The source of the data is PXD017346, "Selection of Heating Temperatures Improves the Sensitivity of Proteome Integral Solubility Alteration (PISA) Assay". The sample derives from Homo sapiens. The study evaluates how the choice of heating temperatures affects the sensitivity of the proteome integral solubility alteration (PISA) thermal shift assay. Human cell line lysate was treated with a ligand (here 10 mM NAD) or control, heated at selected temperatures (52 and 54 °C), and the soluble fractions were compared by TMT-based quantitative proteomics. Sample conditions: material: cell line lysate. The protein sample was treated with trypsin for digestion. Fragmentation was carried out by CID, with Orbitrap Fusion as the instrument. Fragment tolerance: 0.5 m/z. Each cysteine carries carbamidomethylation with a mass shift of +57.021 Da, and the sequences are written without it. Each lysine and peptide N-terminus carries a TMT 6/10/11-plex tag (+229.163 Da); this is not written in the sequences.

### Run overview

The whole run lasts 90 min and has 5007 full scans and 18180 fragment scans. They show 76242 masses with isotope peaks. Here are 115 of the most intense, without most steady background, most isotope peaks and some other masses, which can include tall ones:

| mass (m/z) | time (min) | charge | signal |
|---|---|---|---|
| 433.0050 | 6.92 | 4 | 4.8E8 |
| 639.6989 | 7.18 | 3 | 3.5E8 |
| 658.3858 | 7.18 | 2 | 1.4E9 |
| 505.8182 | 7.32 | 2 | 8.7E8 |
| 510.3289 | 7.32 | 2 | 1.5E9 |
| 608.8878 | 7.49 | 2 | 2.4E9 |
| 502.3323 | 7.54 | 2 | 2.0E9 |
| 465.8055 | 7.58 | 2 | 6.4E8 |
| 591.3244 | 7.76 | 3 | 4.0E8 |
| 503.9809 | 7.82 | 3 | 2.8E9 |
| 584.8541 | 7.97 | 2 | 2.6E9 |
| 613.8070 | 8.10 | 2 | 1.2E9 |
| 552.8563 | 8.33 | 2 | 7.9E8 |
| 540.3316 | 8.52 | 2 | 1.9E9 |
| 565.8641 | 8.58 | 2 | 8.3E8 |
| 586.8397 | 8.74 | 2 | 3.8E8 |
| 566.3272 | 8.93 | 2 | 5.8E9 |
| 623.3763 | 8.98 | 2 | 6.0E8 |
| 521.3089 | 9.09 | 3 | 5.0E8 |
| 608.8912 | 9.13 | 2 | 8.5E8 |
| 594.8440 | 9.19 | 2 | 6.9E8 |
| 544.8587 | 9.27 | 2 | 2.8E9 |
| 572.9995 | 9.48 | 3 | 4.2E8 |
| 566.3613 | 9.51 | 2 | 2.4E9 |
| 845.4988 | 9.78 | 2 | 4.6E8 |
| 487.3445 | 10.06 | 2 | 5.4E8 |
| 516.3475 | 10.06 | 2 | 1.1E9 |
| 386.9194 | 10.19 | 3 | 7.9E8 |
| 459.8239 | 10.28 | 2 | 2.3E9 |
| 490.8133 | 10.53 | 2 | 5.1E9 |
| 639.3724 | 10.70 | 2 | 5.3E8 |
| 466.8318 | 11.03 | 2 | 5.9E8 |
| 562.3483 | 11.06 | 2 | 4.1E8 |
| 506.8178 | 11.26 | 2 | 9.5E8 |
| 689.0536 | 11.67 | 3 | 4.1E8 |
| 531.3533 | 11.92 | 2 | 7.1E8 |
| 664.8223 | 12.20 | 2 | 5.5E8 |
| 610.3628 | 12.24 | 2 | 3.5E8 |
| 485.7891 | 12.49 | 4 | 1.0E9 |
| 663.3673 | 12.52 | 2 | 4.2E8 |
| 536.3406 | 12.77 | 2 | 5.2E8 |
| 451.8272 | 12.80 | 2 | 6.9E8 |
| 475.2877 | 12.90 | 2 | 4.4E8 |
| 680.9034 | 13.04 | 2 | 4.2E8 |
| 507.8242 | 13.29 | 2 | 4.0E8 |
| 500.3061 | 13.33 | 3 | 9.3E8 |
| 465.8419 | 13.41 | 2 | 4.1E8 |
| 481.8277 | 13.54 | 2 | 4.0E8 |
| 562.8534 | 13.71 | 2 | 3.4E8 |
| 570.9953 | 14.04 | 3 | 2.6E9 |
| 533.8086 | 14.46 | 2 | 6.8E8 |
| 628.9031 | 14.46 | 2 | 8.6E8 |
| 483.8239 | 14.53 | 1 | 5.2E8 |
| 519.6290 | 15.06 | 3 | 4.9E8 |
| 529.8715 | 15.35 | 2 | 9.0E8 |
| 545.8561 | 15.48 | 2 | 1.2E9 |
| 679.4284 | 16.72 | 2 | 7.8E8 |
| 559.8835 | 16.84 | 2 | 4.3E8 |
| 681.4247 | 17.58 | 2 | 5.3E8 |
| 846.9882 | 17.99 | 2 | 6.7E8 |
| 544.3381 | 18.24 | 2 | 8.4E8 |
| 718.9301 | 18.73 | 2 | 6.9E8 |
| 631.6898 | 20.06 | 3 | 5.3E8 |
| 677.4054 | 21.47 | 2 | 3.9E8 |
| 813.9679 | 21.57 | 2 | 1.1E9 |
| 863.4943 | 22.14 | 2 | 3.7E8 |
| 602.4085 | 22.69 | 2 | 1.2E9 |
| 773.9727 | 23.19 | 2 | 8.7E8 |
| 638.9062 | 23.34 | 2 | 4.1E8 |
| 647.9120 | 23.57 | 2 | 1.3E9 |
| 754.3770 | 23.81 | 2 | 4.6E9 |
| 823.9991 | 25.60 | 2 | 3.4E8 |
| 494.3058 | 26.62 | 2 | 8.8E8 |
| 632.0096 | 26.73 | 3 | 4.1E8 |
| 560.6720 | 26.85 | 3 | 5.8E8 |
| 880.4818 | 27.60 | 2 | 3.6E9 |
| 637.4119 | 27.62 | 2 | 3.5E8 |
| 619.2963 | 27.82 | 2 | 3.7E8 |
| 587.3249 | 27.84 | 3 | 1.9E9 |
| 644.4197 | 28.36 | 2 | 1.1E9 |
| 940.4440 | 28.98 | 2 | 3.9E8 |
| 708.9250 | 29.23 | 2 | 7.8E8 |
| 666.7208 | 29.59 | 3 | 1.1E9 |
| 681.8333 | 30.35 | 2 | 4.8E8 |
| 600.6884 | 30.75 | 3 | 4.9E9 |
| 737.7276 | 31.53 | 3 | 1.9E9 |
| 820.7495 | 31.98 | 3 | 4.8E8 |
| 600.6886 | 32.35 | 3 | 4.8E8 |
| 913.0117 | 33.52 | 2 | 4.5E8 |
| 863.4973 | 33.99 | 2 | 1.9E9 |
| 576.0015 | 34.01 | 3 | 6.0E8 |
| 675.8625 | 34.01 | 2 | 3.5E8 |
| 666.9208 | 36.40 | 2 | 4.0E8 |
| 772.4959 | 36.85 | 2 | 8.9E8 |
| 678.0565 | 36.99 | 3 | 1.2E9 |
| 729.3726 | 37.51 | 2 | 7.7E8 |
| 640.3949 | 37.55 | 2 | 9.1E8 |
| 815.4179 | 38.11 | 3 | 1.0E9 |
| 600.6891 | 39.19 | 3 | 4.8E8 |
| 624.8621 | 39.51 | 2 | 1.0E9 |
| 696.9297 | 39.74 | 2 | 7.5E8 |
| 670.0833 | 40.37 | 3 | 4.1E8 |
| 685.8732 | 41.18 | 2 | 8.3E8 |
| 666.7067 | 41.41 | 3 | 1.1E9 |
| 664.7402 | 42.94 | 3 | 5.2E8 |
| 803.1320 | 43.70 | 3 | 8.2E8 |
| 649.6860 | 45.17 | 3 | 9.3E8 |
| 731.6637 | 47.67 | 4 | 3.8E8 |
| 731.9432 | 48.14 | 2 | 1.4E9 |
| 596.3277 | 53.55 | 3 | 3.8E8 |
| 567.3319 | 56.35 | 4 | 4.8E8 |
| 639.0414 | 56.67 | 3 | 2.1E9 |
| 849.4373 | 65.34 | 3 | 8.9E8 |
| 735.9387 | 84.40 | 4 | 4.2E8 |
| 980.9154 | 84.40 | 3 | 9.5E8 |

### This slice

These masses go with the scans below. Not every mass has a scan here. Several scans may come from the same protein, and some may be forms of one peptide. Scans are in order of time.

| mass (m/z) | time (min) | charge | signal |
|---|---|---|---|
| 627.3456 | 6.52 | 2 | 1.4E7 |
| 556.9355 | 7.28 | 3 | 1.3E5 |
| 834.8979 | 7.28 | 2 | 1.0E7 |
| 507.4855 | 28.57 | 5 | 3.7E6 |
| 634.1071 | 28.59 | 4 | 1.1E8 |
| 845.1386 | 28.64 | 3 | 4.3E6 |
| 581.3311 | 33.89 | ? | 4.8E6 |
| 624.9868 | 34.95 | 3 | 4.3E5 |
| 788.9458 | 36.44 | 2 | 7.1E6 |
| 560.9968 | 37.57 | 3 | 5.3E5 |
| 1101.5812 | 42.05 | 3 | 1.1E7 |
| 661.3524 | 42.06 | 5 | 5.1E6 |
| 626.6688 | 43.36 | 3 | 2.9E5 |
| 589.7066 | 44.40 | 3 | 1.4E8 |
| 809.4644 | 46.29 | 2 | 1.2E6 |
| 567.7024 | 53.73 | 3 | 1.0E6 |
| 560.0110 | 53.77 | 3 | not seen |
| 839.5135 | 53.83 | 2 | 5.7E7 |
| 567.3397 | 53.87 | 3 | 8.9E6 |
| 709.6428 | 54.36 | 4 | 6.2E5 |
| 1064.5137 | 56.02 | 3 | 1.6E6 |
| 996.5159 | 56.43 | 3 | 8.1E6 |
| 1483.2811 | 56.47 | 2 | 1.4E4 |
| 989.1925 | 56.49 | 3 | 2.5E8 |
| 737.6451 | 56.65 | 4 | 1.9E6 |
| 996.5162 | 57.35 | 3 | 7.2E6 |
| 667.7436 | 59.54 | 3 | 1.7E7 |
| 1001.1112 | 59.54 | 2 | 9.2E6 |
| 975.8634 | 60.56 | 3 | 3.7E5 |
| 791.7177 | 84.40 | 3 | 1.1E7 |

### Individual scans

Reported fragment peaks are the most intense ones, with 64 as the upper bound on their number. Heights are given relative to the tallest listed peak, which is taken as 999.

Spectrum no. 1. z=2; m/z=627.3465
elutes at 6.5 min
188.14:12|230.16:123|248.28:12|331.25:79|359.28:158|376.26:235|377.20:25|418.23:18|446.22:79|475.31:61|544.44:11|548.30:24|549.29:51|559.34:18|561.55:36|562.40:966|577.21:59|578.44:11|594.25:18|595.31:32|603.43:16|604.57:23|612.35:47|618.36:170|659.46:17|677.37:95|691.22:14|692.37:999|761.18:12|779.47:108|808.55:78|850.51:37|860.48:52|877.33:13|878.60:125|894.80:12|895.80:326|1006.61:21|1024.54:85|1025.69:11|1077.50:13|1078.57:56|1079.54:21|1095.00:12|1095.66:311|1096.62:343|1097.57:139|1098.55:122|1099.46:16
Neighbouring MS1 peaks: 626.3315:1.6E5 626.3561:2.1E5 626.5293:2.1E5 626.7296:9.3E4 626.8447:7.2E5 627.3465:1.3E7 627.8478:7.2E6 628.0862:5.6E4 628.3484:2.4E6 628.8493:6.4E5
Candidate peptides:
#1 ESMDSVK | 0.99
Labelled peaks:
  331.25 a1
  359.28 b1
  376.26 y1
  377.20 y1 M+1
  446.22 b2
  475.31 y2
  549.29 a3
  562.40 y3
  577.21 b3
  618.36 prec-H2O++
  677.37 y4
  692.37 b4
  779.47 b5
  808.55 y5
  850.51 a6
  860.48 b6-H2O
  878.60 b6
  895.80 y6

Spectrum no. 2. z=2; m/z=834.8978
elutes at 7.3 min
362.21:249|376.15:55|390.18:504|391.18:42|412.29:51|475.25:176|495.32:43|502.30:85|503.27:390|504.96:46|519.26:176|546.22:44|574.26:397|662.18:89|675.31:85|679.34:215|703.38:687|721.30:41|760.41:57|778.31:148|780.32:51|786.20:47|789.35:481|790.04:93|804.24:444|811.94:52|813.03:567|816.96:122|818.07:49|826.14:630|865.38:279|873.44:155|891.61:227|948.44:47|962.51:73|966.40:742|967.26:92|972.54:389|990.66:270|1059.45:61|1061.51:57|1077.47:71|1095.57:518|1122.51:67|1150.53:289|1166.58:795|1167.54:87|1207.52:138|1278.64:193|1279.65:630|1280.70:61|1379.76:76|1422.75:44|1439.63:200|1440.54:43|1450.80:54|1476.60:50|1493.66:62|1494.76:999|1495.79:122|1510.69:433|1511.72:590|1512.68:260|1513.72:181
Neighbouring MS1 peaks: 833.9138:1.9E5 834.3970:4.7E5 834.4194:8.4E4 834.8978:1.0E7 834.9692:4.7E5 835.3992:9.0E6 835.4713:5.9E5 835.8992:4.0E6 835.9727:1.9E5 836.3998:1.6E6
Candidate peptides:
#1 CLAETSVCGATDR | 0.99
Labelled peaks:
  362.21 a1
  390.18 b1
  391.18 y3
  475.25 a2
  502.30 y5-NH3
  503.27 b2
  519.26 y5
  546.22 a3
  574.26 b3
  675.31 a4
  679.34 y6
  703.38 b4
  760.41 y7-H2O
  778.31 y7
  826.14 prec-H2O++
  865.38 y8
  873.44 b6-H2O
  891.61 b6
  948.44 y9-H2O
  962.51 a7
  966.40 y9
  967.26 y9 M+1
  972.54 b7-H2O
  990.66 b7
  1077.47 y10-H2O
  1095.57 y10
  1122.51 a8
  1150.53 b8
  1166.58 y11
  1167.54 y11 M+1
  1207.52 b9
  1278.64 b10
  1279.65 y12
  1280.70 y12 M+1
  1379.76 b11
  1476.60 b12-H2O
  1494.76 b12
  1495.79 b12 M+1

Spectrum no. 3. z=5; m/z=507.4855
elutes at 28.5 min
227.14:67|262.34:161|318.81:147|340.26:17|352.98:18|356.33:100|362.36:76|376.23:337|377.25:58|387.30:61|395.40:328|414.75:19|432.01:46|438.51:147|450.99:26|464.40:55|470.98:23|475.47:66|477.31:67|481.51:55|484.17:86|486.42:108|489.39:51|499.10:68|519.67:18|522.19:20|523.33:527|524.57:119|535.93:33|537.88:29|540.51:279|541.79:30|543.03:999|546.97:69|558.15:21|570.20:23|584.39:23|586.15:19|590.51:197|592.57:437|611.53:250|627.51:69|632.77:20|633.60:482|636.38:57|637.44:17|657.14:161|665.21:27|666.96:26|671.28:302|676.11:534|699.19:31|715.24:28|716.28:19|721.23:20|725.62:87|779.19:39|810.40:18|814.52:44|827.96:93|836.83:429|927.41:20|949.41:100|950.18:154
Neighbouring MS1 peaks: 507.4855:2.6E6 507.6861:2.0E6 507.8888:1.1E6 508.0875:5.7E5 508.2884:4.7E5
Candidate peptides:
#1 EGKPTIVEEDDPELFK | 0.99
Labelled peaks:
  262.34 y2++
  318.81 y3++
  376.23 y1
  377.25 y1 M+1
  387.30 b3++
  486.42 b5++
  489.39 y6++
  523.33 y2
  543.03 b6++
  546.97 y7++
  592.57 b7++
  611.53 y8++
  636.38 y3
  637.44 y3 M+1
  657.14 b8++
  676.11 y9++
  725.62 y10++
  779.19 b10++
  836.83 b11++
  949.41 b13++

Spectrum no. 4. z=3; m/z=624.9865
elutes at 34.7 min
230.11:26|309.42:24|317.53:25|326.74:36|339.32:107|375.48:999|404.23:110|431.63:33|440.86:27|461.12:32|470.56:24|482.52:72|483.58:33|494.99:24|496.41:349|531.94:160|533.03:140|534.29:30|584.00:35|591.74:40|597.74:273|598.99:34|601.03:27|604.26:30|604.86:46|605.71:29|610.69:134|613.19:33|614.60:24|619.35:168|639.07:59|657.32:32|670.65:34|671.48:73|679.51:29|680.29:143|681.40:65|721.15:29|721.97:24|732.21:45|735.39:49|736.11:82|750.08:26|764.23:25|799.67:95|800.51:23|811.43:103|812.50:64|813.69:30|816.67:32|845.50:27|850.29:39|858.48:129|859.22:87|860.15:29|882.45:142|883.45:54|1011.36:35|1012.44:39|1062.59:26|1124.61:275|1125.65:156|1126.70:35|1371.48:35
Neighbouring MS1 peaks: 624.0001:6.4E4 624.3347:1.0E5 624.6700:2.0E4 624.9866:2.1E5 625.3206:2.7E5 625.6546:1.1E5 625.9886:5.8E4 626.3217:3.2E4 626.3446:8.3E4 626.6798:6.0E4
Candidate peptides:
#1 RTFDLEAMFEQTR | 0.99
Labelled peaks:
  375.48 b4++
  404.23 y3
  496.41 b6++
  531.94 b7++
  597.74 b8++
  619.35 prec-H2O+++
  680.29 y5
  681.40 y5 M+1
  799.67 b11++
  811.43 y6
  812.50 y6 M+1
  845.50 b5-NH3
  882.45 y7
  883.45 y7 M+1
  1062.59 b7
  1124.61 y9
  1125.65 y9 M+1

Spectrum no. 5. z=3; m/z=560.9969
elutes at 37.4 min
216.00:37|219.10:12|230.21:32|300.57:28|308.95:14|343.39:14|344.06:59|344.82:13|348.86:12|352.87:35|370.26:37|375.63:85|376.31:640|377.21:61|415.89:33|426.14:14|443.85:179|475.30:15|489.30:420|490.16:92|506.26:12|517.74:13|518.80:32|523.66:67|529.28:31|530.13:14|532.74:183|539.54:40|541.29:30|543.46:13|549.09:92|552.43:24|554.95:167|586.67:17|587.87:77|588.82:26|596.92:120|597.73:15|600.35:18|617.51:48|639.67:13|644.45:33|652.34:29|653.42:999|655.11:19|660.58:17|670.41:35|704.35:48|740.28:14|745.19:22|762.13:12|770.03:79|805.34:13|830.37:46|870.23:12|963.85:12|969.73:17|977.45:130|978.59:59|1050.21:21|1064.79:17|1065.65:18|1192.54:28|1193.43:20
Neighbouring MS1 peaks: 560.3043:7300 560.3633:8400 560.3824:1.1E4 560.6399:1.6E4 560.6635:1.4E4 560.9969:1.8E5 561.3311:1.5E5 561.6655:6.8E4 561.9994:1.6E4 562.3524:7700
Candidate peptides:
#1 LVVECFSQLK | 0.99
Labelled peaks:
  352.87 y4++
  376.31 y1
  377.21 y1 M+1
  415.89 b5++
  489.30 y2
  490.16 y2 M+1
  532.74 b7++
  541.29 b3
  554.95 prec-H2O+++
  587.87 b8-H2O++
  596.92 b8++
  617.51 y3
  644.45 b9-H2O++
  652.34 b4-H2O
  653.42 b9++
  670.41 b4
  704.35 y4
  830.37 b5
  977.45 b6
  978.59 b6 M+1
  1192.54 b8
  1193.43 b8 M+1

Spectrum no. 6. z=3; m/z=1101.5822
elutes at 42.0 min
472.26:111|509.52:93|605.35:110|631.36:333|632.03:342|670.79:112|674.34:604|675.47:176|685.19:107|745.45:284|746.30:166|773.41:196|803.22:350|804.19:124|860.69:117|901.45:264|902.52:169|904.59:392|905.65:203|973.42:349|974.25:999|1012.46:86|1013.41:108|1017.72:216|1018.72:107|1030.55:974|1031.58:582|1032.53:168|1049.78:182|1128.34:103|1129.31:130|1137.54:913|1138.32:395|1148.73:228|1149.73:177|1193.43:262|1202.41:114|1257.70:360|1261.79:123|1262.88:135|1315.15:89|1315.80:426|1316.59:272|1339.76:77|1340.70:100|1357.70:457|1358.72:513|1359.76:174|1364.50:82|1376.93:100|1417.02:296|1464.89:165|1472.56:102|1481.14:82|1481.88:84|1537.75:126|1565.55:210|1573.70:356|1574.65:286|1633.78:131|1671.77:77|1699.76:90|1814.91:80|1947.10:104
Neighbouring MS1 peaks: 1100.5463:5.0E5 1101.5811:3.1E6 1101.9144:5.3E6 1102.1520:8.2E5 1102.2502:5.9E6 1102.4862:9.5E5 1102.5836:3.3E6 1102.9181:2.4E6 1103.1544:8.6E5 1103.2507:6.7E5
Candidate peptides:
#1 IESDVQEPTEPEDDLDIMLGNKK | 0.99
Labelled peaks:
  472.26 b2
  509.52 y5++
  631.36 y7++
  674.34 b4
  675.47 b4 M+1
  745.45 a5 or y9++
  773.41 b5
  803.22 y10++
  860.69 y11++
  901.45 b6
  902.52 b6 M+1
  904.59 y4
  905.65 y4 M+1
  973.42 y13++
  1012.46 b16-H2O++ or b7-H2O
  1017.72 y5
  1018.72 y5 M+1
  1030.55 b7
  1031.58 b7 M+1
  1128.34 y16-H2O++
  1137.54 y16++
  1148.73 y6
  1149.73 y6 M+1
  1261.79 y7
  1315.15 y19++
  1339.76 b10-H2O
  1340.70 b10-NH3
  1357.70 b10
  1376.93 y8
  1481.14 y22++

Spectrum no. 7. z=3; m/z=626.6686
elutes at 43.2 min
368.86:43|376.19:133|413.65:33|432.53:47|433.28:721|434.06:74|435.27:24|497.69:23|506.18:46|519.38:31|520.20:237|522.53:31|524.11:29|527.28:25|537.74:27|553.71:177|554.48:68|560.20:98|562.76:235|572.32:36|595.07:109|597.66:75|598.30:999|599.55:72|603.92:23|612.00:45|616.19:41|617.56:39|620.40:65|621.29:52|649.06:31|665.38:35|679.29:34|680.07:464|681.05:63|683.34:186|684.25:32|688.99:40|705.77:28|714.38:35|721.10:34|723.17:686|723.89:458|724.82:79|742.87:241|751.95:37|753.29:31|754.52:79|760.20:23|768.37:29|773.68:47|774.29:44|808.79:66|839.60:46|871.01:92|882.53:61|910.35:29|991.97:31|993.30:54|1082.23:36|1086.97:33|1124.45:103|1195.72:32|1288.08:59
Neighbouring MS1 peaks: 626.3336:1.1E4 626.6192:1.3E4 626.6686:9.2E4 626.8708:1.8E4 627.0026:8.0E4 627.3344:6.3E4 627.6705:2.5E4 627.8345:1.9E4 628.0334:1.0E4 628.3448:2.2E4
Candidate peptides:
#1 LFECMTLAYSGK | 0.99
Labelled peaks:
  376.19 y1
  433.28 y2
  520.20 y3
  553.71 b7-H2O++
  562.76 b7++
  598.30 b8++
  665.38 y4-H2O
  680.07 b9++
  683.34 y4
  684.25 y4 M+1
  723.17 b10++
  742.87 b11-H2O++
  751.95 b11++
  768.37 y11++
  910.35 b5
  1124.45 b7
  1195.72 b8

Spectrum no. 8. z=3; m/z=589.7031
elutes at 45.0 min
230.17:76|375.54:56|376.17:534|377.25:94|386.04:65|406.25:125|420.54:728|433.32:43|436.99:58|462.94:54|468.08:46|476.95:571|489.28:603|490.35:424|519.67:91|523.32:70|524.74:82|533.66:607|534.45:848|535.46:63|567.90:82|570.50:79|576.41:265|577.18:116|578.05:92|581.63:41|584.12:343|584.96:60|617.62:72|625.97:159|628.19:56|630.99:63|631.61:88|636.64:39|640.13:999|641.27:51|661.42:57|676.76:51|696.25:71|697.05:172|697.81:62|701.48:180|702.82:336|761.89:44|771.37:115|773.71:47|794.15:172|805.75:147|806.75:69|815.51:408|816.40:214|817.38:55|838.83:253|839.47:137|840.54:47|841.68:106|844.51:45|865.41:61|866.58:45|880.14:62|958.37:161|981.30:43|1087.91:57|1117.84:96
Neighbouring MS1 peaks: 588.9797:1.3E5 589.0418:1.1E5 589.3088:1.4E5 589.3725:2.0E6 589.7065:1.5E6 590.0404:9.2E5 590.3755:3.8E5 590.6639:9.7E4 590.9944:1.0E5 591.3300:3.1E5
Candidate peptides:
#1 FLPDHINIVLK | 0.99
Labelled peaks:
  376.17 y1
  420.54 b5++
  476.95 b6++
  489.28 y2
  533.66 y7++ or b7++
  584.12 prec-H2O+++
  640.13 b9++
  701.48 y4
  815.51 y5
  816.40 y5 M+1
  839.47 b5
  840.54 b5 M+1

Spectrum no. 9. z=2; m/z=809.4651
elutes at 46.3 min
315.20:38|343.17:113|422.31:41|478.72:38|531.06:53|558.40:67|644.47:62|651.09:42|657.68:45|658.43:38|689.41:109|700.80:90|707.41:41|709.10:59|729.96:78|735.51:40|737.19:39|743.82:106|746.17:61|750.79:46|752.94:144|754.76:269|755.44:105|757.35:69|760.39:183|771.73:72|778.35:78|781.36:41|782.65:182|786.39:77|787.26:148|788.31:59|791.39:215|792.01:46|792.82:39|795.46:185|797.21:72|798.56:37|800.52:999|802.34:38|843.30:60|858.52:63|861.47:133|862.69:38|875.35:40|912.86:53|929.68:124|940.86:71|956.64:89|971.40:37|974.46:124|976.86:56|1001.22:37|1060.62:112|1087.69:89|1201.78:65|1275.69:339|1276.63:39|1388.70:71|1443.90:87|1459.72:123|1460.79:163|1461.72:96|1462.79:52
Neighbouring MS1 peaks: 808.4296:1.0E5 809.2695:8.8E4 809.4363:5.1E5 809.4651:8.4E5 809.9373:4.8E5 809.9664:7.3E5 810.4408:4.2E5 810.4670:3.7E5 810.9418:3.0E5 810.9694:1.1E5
Candidate peptides:
#1 LSQMATILNLER | 0.99
Labelled peaks:
  315.20 a1
  343.17 b1
  558.40 b3
  644.47 y5
  689.41 b4
  760.39 b5
  800.52 prec-H2O++
  858.52 y7
  861.47 b6
  929.68 y8
  956.64 b7-H2O
  974.46 b7
  1060.62 y9
  1087.69 b8
  1201.78 b9
  1275.69 y11
  1276.63 y11 M+1
  1443.90 b11

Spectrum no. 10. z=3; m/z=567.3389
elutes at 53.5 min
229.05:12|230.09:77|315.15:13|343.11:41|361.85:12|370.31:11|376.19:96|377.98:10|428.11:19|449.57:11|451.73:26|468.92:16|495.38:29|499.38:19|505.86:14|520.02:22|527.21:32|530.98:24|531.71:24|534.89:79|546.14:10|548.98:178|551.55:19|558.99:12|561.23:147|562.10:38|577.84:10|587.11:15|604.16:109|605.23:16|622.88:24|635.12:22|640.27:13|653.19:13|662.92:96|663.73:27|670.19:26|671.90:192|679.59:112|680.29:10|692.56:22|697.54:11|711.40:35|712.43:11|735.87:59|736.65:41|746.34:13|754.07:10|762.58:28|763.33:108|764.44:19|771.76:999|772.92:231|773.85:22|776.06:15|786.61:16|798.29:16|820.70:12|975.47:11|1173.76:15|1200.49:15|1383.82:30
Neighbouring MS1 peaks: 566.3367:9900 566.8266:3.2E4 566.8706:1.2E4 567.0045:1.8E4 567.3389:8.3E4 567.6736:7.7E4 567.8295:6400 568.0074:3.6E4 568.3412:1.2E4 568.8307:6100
Candidate peptides:
#1 ILALASFEVEK with a sodium ion in place of a proton (+21.982 Da); the site is not settled | 0.90
Labelled peaks:
  343.11 b1
  376.19 y1
  451.73 y5++
  495.38 y6++
  530.98 y7++
  561.23 prec-H2O+++
  622.88 y9++
  662.92 b10++
  679.59 y10++
  711.40 b5
  712.43 b5 M+1

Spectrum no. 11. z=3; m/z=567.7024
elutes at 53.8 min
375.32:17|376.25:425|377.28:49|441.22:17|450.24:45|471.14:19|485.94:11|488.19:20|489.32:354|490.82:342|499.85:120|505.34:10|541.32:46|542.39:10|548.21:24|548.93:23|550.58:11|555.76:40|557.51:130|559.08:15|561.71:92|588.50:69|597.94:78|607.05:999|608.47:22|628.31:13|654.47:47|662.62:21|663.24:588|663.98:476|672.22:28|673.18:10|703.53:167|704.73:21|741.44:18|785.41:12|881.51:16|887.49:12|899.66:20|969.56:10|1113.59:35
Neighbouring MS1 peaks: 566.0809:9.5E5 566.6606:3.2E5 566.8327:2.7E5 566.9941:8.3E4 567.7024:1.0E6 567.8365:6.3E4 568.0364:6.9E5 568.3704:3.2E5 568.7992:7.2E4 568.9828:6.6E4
Candidate peptides:
#1 LVVSLGTVDVLK | 0.99
Labelled peaks:
  376.25 y1
  377.28 y1 M+1
  450.24 b7++
  489.32 y2
  490.82 b8-H2O++
  499.85 b8++
  541.32 b3
  542.39 b3 M+1
  548.21 b9-H2O++
  557.51 b9++
  561.71 prec-H2O+++
  588.50 y3
  597.94 b10-H2O++
  607.05 b10++
  654.47 b11-H2O++
  663.24 b11++
  703.53 y4
  704.73 y4 M+1
  741.44 b5
  899.66 b7
  1113.59 b9

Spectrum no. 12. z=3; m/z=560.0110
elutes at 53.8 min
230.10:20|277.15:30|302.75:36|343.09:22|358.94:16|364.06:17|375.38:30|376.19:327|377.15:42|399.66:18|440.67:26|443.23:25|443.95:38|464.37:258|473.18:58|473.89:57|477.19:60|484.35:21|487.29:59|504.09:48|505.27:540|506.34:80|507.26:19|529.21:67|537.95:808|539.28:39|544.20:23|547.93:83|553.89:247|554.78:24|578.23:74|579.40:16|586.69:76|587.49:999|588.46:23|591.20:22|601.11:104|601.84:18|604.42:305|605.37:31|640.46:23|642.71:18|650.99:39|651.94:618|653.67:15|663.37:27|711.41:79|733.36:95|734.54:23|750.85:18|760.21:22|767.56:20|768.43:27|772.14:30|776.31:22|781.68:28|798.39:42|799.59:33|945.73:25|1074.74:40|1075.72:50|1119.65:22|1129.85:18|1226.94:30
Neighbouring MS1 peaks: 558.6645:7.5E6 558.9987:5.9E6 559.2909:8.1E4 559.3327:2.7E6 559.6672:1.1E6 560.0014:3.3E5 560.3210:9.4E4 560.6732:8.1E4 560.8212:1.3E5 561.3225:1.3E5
Against scan 10, the neutral mass is about 21.98 Da lighter. Recurring here: scan 10's b1, b5 and y1. Moved by the same mass, divided by the ion's charge: that scan's b10++ to 651.94, y5++ to 440.67, y6++ to 484.35.
Candidate peptides:
#1 ILALASFEVEK | 0.99
Labelled peaks:
  302.75 y3++
  343.09 b1
  376.19 y1
  377.15 y1 M+1
  440.67 y5++
  464.37 b7-H2O++
  484.35 y6++
  487.29 y2-H2O
  505.27 y2
  506.34 y2 M+1
  537.95 b8++
  553.89 prec-H2O+++
  587.49 b9++
  604.42 y3
  605.37 y3 M+1
  640.46 b4
  651.94 b10++
  711.41 b5
  733.36 y4
  734.54 y4 M+1
  798.39 b6

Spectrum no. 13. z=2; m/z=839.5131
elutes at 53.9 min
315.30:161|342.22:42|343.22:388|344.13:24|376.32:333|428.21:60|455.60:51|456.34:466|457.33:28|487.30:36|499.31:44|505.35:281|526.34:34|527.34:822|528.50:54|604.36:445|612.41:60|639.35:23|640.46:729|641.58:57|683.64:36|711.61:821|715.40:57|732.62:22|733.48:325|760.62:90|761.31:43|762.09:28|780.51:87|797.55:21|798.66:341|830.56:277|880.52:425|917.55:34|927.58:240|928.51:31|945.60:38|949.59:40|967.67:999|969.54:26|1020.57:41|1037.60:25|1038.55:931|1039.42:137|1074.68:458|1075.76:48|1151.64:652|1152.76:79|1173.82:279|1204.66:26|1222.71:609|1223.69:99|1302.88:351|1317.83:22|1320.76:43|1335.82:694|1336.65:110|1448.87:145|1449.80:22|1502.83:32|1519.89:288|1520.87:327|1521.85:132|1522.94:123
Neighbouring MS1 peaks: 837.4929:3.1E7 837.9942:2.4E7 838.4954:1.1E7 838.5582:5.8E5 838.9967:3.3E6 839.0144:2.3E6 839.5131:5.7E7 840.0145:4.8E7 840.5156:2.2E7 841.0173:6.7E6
The same neutral mass as scan 12, in a different charge state and at about the same time. Recurring here: that scan's b1, b4, b5, b6, y1, y2, y3 and y4.
Candidate peptides:
#1 ILALASFEVEK | 0.99
Labelled peaks:
  315.30 a1
  343.22 b1
  376.32 y1
  456.34 b2
  457.33 b2 M+1
  487.30 y2-H2O
  499.31 a3
  505.35 y2
  527.34 b3
  528.50 b3 M+1
  604.36 y3
  640.46 b4
  641.58 b4 M+1
  711.61 b5
  715.40 y4-H2O
  733.48 y4
  780.51 b6-H2O
  798.66 b6
  830.56 prec-H2O++
  880.52 y5
  917.55 a7
  927.58 b7-H2O
  928.51 b7-H2O M+1
  945.60 b7
  949.59 y6-H2O
  967.67 y6
  1020.57 y7-H2O
  1038.55 y7
  1039.42 y7 M+1
  1074.68 b8
  1075.76 b8 M+1
  1151.64 y8
  1152.76 y8 M+1
  1173.82 b9
  1204.66 y9-H2O
  1222.71 y9
  1223.69 y9 M+1
  1302.88 b10
  1317.83 y10-H2O
  1335.82 y10
  1336.65 y10 M+1

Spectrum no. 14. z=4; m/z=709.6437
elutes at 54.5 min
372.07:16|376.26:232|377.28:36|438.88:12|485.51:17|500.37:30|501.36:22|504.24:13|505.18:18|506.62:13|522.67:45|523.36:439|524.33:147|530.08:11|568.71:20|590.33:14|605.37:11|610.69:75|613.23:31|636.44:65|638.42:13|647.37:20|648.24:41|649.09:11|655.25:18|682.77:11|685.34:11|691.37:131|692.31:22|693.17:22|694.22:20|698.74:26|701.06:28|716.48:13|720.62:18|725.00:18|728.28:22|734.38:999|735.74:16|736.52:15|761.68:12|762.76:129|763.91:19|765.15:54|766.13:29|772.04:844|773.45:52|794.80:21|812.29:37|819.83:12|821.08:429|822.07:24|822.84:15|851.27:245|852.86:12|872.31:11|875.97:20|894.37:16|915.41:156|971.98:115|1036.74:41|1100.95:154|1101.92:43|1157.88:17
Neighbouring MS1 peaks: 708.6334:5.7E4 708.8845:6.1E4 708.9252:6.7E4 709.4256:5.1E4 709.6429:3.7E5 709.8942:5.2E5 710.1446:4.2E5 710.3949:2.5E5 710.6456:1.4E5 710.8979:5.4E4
Candidate peptides:
#1 EHLVDMGITHGPAIQIEELFK | 0.99
Labelled peaks:
  376.26 y1
  377.28 y1 M+1
  523.36 y2
  524.33 y2 M+1
  613.23 b9++
  636.44 y3
  691.37 b17+++ or b4-NH3
  734.38 b18+++
  772.04 b19+++
  821.08 b20+++
  851.27 b14++
  915.41 b15++
  971.98 b16++
  1100.95 b18++

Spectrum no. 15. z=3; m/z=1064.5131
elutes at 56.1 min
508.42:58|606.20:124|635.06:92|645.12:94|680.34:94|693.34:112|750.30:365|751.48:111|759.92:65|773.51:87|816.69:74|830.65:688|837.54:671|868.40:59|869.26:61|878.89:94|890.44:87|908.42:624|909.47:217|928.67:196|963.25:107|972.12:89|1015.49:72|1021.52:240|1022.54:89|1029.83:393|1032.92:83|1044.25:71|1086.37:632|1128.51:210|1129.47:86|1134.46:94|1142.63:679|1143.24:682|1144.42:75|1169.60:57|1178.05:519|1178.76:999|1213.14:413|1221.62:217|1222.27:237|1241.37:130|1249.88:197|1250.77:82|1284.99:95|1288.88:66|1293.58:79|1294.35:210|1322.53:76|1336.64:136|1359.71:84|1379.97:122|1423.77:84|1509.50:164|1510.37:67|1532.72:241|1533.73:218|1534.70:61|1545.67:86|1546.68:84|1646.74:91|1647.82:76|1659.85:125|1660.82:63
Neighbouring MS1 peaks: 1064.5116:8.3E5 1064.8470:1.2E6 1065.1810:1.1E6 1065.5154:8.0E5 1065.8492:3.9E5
Candidate peptides:
#1 GHESEVFICAWNPVSDLLASGSGDSTAR | 0.99
Labelled peaks:
  508.42 b7++
  606.20 y6
  645.12 b9++
  680.34 b10++
  693.34 y7
  750.30 y8
  751.48 y8 M+1
  773.51 b11++
  830.65 b12++
  837.54 y9
  868.40 b6
  878.89 b13++
  890.44 y10-H2O
  908.42 y10
  909.47 y10 M+1
  928.67 b14++
  972.12 b15++
  1015.49 b7
  1021.52 y11
  1022.54 y11 M+1
  1029.83 b16++
  1032.92 y20++
  1086.37 b17++
  1128.51 b8
  1129.47 b8 M+1
  1134.46 y12
  1142.63 b18++
  1178.05 b19++
  1221.62 b20++
  1293.58 b22++
  1336.64 y14
  1359.71 b10
  1379.97 b24++
  1509.50 b27++
  1532.72 y16
  1533.73 y16 M+1
  1545.67 b11
  1546.68 b11 M+1
  1646.74 y17
  1647.82 y17 M+1
  1659.85 b12
  1660.82 b12 M+1

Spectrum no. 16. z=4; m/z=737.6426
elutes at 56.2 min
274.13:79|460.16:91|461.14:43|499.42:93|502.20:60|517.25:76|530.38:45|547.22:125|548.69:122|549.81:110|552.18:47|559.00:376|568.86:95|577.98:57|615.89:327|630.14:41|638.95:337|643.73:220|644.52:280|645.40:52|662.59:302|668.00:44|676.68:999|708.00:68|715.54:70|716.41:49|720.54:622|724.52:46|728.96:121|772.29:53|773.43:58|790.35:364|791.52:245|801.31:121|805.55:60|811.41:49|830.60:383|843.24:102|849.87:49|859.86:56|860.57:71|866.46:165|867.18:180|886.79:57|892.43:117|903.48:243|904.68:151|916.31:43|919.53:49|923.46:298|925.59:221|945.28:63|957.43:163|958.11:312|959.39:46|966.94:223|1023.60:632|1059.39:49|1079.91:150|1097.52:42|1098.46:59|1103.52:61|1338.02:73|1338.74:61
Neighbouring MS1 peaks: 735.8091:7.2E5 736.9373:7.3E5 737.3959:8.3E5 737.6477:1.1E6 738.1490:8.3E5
Candidate peptides:
#1 RNDFQLIGIQD(-h2o)GYLSLLQDSGEVR | 0.80
Labelled peaks:
  460.16 y4
  547.22 y5
  559.00 b7++
  643.73 b9++
  662.59 y6
  708.00 b10++
  772.29 y7-H2O
  773.43 y7-NH3
  790.35 y7
  866.46 b13++
  903.48 y8
  904.68 y8 M+1
  923.46 b14++
  957.43 b15-H2O++
  966.94 b15++
  1079.91 b17++
  1103.52 y10
  1338.02 b22++

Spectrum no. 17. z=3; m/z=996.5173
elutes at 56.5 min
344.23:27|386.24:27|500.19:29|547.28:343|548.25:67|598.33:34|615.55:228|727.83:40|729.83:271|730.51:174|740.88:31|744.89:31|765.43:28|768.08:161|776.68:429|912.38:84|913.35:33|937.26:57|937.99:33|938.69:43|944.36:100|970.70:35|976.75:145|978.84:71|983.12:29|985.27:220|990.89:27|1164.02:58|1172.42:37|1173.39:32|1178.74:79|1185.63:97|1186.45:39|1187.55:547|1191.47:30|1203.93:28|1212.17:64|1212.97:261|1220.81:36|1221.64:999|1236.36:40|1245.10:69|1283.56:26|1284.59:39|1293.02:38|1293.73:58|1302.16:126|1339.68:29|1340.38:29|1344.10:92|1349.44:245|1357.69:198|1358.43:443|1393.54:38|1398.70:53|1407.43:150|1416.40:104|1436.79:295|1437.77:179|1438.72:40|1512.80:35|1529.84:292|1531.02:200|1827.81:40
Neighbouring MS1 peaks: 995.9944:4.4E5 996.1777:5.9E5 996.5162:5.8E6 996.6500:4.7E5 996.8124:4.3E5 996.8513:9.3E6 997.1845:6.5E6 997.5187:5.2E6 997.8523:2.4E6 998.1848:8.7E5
Candidate peptides:
#1 RNDFQLIGIQDGYLSLLQDSGEVR plus a sodium ion in place of a proton (+21.982 Da), site not determined | 0.35
Labelled peaks:
  547.28 y5
  548.25 y5 M+1
  598.33 b3-NH3
  615.55 b3
  776.68 b11++
  990.89 prec-H2O+++
  1187.55 y21++
  1212.17 b19-H2O++
  1212.97 b19-NH3++
  1357.69 b22++
  1407.43 b23++
  1436.79 y13
  1437.77 y13 M+1

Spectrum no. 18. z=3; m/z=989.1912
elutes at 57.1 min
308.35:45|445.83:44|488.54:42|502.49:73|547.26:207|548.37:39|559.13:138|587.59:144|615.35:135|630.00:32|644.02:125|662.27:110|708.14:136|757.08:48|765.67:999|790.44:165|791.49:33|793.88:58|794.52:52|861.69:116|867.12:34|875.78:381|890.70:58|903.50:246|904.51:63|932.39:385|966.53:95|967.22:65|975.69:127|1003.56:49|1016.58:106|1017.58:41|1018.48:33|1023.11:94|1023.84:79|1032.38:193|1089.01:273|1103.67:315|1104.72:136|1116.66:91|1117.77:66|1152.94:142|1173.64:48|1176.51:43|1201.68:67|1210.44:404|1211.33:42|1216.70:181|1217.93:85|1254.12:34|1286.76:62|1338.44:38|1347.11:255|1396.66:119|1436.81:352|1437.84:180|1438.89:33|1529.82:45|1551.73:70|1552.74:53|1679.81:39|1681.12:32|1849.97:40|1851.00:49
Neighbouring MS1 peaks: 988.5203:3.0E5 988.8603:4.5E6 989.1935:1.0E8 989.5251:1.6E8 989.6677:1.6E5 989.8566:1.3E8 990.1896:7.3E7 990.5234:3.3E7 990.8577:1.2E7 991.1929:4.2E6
Candidate peptides:
#1 RNDFQLIGIQDGYLSLLQDSGEVR | 0.99
Labelled peaks:
  308.35 b3++
  445.83 b5++
  502.49 b6++
  547.26 y5
  548.37 y5 M+1
  559.13 b7++
  587.59 b8++
  615.35 b3
  644.02 b9++
  662.27 y6
  708.14 b10++
  765.67 b11++
  790.44 y7
  791.49 y7 M+1
  793.88 b12++
  875.78 b13++
  890.70 b5
  903.50 y8
  904.51 y8 M+1
  932.39 b14++
  966.53 b15-H2O++
  975.69 b15++
  1003.56 b6
  1016.58 y9
  1017.58 y9 M+1
  1023.11 b16-H2O++
  1032.38 b16++
  1089.01 b17++
  1103.67 y10
  1104.72 y10 M+1
  1116.66 b7
  1117.77 b7 M+1
  1152.94 b18++
  1173.64 b8
  1210.44 b19++
  1216.70 y11
  1286.76 b9
  1347.11 b22++
  1396.66 b23++
  1436.81 y13
  1437.84 y13 M+1
  1529.82 b11
  1551.73 y14
  1552.74 y14 M+1
  1679.81 y15
  1849.97 y17
  1851.00 y17 M+1

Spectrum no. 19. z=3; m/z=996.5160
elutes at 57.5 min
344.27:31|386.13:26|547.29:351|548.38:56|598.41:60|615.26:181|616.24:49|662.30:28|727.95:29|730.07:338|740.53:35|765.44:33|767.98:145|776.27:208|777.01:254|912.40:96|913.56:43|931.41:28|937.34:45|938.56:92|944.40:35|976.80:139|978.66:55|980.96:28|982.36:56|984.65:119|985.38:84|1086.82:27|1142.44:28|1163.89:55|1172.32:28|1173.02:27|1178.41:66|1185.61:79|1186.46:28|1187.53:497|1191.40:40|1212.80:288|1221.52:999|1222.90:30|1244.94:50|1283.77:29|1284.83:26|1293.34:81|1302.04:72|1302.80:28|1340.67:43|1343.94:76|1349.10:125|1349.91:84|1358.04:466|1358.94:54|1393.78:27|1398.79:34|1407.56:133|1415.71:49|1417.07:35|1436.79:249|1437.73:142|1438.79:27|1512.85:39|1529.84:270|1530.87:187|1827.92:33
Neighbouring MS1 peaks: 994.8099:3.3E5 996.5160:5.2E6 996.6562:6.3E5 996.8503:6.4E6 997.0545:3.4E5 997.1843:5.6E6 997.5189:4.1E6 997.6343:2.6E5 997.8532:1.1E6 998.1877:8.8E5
Candidate peptides: unassigned

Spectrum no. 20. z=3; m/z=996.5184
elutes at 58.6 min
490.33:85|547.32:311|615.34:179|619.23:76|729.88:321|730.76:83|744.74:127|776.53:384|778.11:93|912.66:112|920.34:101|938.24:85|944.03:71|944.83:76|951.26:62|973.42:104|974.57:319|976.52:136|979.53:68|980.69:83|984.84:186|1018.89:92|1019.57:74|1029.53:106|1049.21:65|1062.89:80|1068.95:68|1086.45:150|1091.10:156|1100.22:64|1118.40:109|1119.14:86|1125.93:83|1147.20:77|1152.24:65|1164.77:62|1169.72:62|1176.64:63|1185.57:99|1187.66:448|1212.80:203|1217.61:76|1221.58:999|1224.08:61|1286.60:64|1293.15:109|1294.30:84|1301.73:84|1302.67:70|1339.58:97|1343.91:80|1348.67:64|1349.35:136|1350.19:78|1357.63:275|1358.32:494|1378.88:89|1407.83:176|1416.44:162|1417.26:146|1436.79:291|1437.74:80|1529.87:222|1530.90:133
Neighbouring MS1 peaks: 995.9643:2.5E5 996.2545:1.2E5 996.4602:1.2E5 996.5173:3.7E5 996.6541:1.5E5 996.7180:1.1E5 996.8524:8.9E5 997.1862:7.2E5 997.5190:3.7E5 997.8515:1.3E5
Candidate peptides: unassigned

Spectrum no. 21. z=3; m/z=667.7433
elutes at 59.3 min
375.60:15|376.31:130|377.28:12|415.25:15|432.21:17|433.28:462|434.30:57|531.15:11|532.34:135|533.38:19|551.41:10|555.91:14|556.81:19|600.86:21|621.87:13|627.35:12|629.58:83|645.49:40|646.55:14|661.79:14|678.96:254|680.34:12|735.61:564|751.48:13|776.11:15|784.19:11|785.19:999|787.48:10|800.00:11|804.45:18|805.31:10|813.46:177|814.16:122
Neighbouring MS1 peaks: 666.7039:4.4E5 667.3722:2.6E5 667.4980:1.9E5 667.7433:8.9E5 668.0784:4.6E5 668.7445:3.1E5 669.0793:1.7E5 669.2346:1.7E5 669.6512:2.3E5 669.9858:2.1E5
Candidate peptides:
#1 FVNITPAEVGVLVGK | 0.90
Labelled peaks:
  376.31 y1
  433.28 y2
  434.30 y2 M+1
  532.34 y3
  533.38 y3 M+1
  600.86 b9++
  629.58 b10++
  645.49 y4
  646.55 y4 M+1
  678.96 b11++
  735.61 b12++
  785.19 b13++
  813.46 b14++ or y14++

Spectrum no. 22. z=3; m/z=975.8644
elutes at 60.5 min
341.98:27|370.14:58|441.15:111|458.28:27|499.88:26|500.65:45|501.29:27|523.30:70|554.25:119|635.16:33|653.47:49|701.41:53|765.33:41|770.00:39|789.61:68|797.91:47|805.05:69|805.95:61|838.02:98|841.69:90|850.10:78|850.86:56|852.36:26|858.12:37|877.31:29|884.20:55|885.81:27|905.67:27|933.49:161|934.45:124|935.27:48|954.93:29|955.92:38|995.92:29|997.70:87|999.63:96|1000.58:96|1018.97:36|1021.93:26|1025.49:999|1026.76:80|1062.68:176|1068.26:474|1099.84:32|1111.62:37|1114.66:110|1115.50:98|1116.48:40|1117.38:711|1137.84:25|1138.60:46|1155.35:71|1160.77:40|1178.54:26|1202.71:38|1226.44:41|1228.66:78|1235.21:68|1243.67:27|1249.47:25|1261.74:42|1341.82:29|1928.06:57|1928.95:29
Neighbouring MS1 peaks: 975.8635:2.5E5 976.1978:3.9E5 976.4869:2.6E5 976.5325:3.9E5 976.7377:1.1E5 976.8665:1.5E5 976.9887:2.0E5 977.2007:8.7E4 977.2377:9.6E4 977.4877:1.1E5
Candidate peptides:
#1 LDFSLQPETGPGNLIDPIHEFK | 0.99
Labelled peaks:
  458.28 b2
  523.30 y2
  789.61 y4
  805.05 y12++
  850.10 b14++
  884.20 y14++
  933.49 b6
  999.63 y6
  1114.66 y7
  1115.50 y7 M+1
  1117.38 y18++
  1137.84 b19++
  1243.67 b9-NH3

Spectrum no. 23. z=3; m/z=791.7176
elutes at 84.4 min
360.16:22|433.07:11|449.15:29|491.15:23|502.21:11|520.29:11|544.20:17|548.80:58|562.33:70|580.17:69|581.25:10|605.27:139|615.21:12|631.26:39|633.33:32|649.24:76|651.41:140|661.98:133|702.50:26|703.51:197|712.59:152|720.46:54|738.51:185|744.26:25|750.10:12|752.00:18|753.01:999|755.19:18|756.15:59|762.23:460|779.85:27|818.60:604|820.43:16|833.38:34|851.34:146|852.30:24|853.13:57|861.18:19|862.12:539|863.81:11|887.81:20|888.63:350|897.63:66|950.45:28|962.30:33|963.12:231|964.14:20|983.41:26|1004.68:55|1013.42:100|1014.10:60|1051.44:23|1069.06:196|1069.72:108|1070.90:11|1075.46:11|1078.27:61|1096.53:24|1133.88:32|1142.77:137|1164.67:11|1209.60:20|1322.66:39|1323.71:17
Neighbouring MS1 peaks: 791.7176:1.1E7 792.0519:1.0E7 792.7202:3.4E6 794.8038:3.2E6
Candidate peptides:
#1 YDCGEEILITVLSAMTEEA | 0.90
Labelled peaks:
  449.15 y4
  562.33 y5-H2O
  580.17 y5
  581.25 y5 M+1
  605.27 b8++
  633.33 y6-H2O
  651.41 y6
  661.98 b9++
  703.51 b10-H2O++
  712.59 b10++
  720.46 y7-H2O
  738.51 y7
  753.01 b11-H2O++
  762.23 b11++
  818.60 b12++
  833.38 y8-H2O
  851.34 y8
  852.30 y8 M+1
  853.13 b13-H2O++
  862.12 b13++
  888.63 b14-H2O++
  897.63 b14++
  950.45 y9
  963.12 b15++
  983.41 b6
  1004.68 b16-H2O++
  1013.42 b16++
  1051.44 y10
  1069.06 b17-H2O++
  1096.53 b7
  1142.77 b18++
  1164.67 y11
  1322.66 b9
  1323.71 b9 M+1

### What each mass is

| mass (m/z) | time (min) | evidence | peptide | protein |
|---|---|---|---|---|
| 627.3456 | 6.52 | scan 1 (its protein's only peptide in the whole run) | ESMDSVK | QSOX2 (rests on one peptide) |
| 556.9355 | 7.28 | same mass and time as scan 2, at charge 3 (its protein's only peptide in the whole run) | CLAETSVCGATDR | PDZD8 (rests on one peptide) |
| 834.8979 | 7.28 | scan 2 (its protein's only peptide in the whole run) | CLAETSVCGATDR | PDZD8 (rests on one peptide) |
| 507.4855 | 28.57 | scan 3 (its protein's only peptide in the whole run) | EGKPTIVEEDDPELFK | DNAJC8 (rests on one peptide) |
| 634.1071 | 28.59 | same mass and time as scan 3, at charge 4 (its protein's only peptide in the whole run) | EGKPTIVEEDDPELFK | DNAJC8 (rests on one peptide) |
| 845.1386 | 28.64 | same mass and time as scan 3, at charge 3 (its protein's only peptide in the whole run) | EGKPTIVEEDDPELFK | DNAJC8 (rests on one peptide) |
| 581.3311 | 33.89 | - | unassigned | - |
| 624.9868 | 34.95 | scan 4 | RTFDLEAMFEQTR | WDR70 |
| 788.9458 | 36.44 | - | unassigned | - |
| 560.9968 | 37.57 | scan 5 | LVVECFSQLK | MDN1 |
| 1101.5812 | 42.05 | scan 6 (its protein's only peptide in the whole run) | IESDVQEPTEPEDDLDIMLGNKK | EIF2S2 (rests on one peptide) |
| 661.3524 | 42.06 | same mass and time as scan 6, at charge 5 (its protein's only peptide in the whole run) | IESDVQEPTEPEDDLDIMLGNKK | EIF2S2 (rests on one peptide) |
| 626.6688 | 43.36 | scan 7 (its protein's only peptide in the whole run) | LFECMTLAYSGK | MLXIP (rests on one peptide) |
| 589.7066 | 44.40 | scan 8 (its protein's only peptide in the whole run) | FLPDHINIVLK | NUDCD1 (rests on one peptide) |
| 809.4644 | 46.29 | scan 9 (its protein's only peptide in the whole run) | LSQMATILNLER | COG4 (rests on one peptide) |
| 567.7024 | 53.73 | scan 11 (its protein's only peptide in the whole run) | LVVSLGTVDVLK | CYP20A1 (rests on one peptide) |
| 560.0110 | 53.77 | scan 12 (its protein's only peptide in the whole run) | ILALASFEVEK | LZIC (rests on one peptide) |
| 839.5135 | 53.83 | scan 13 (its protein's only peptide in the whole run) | ILALASFEVEK | LZIC (rests on one peptide) |
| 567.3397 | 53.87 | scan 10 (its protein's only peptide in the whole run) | ILALASFEVEK plus a sodium ion in place of a proton (+21.982 Da), site not determined | LZIC (rests on one peptide) |
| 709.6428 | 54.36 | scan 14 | EHLVDMGITHGPAIQIEELFK | SAMD9 |
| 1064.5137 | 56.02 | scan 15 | GHESEVFICAWNPVSDLLASGSGDSTAR | TBL1XR1 (or a close relative) |
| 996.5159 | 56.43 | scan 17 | RNDFQLIGIQDGYLSLLQDSGEVR + a sodium ion in place of a proton (+21.982 Da) (site open) (only a guess) | EIF5A, if the peptide is right |
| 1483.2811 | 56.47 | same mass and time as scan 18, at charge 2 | RNDFQLIGIQDGYLSLLQDSGEVR | EIF5A |
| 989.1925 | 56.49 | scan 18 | RNDFQLIGIQDGYLSLLQDSGEVR | EIF5A |
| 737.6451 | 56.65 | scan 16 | RNDFQLIGIQD(-h2o)GYLSLLQDSGEVR (uncertain) | EIF5A, if the peptide is right |
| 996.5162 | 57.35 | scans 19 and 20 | unassigned | - |
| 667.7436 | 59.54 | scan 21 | FVNITPAEVGVLVGK | PFN1 |
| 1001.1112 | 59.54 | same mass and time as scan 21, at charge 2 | FVNITPAEVGVLVGK | PFN1 |
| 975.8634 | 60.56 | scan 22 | LDFSLQPETGPGNLIDPIHEFK | SAMD9 |
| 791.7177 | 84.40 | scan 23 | YDCGEEILITVLSAMTEEA | EIF5A (or a close relative) |

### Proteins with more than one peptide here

- Scans 14 and 22: 2 peptides of Sterile alpha motif domain-containing protein 9 (SAMD9, Q5K651). These scans cover residues 52-72 and 177-198 of its 1589 residues.
- Scans 18 and 23: 2 peptides of Eukaryotic translation initiation factor 5A-1 (EIF5A, P63241). These scans cover residues 86-109 and 127-145 of its 154 residues. 1 of the peptides could also come from a close relative. Scans 16 and 17 may belong here too.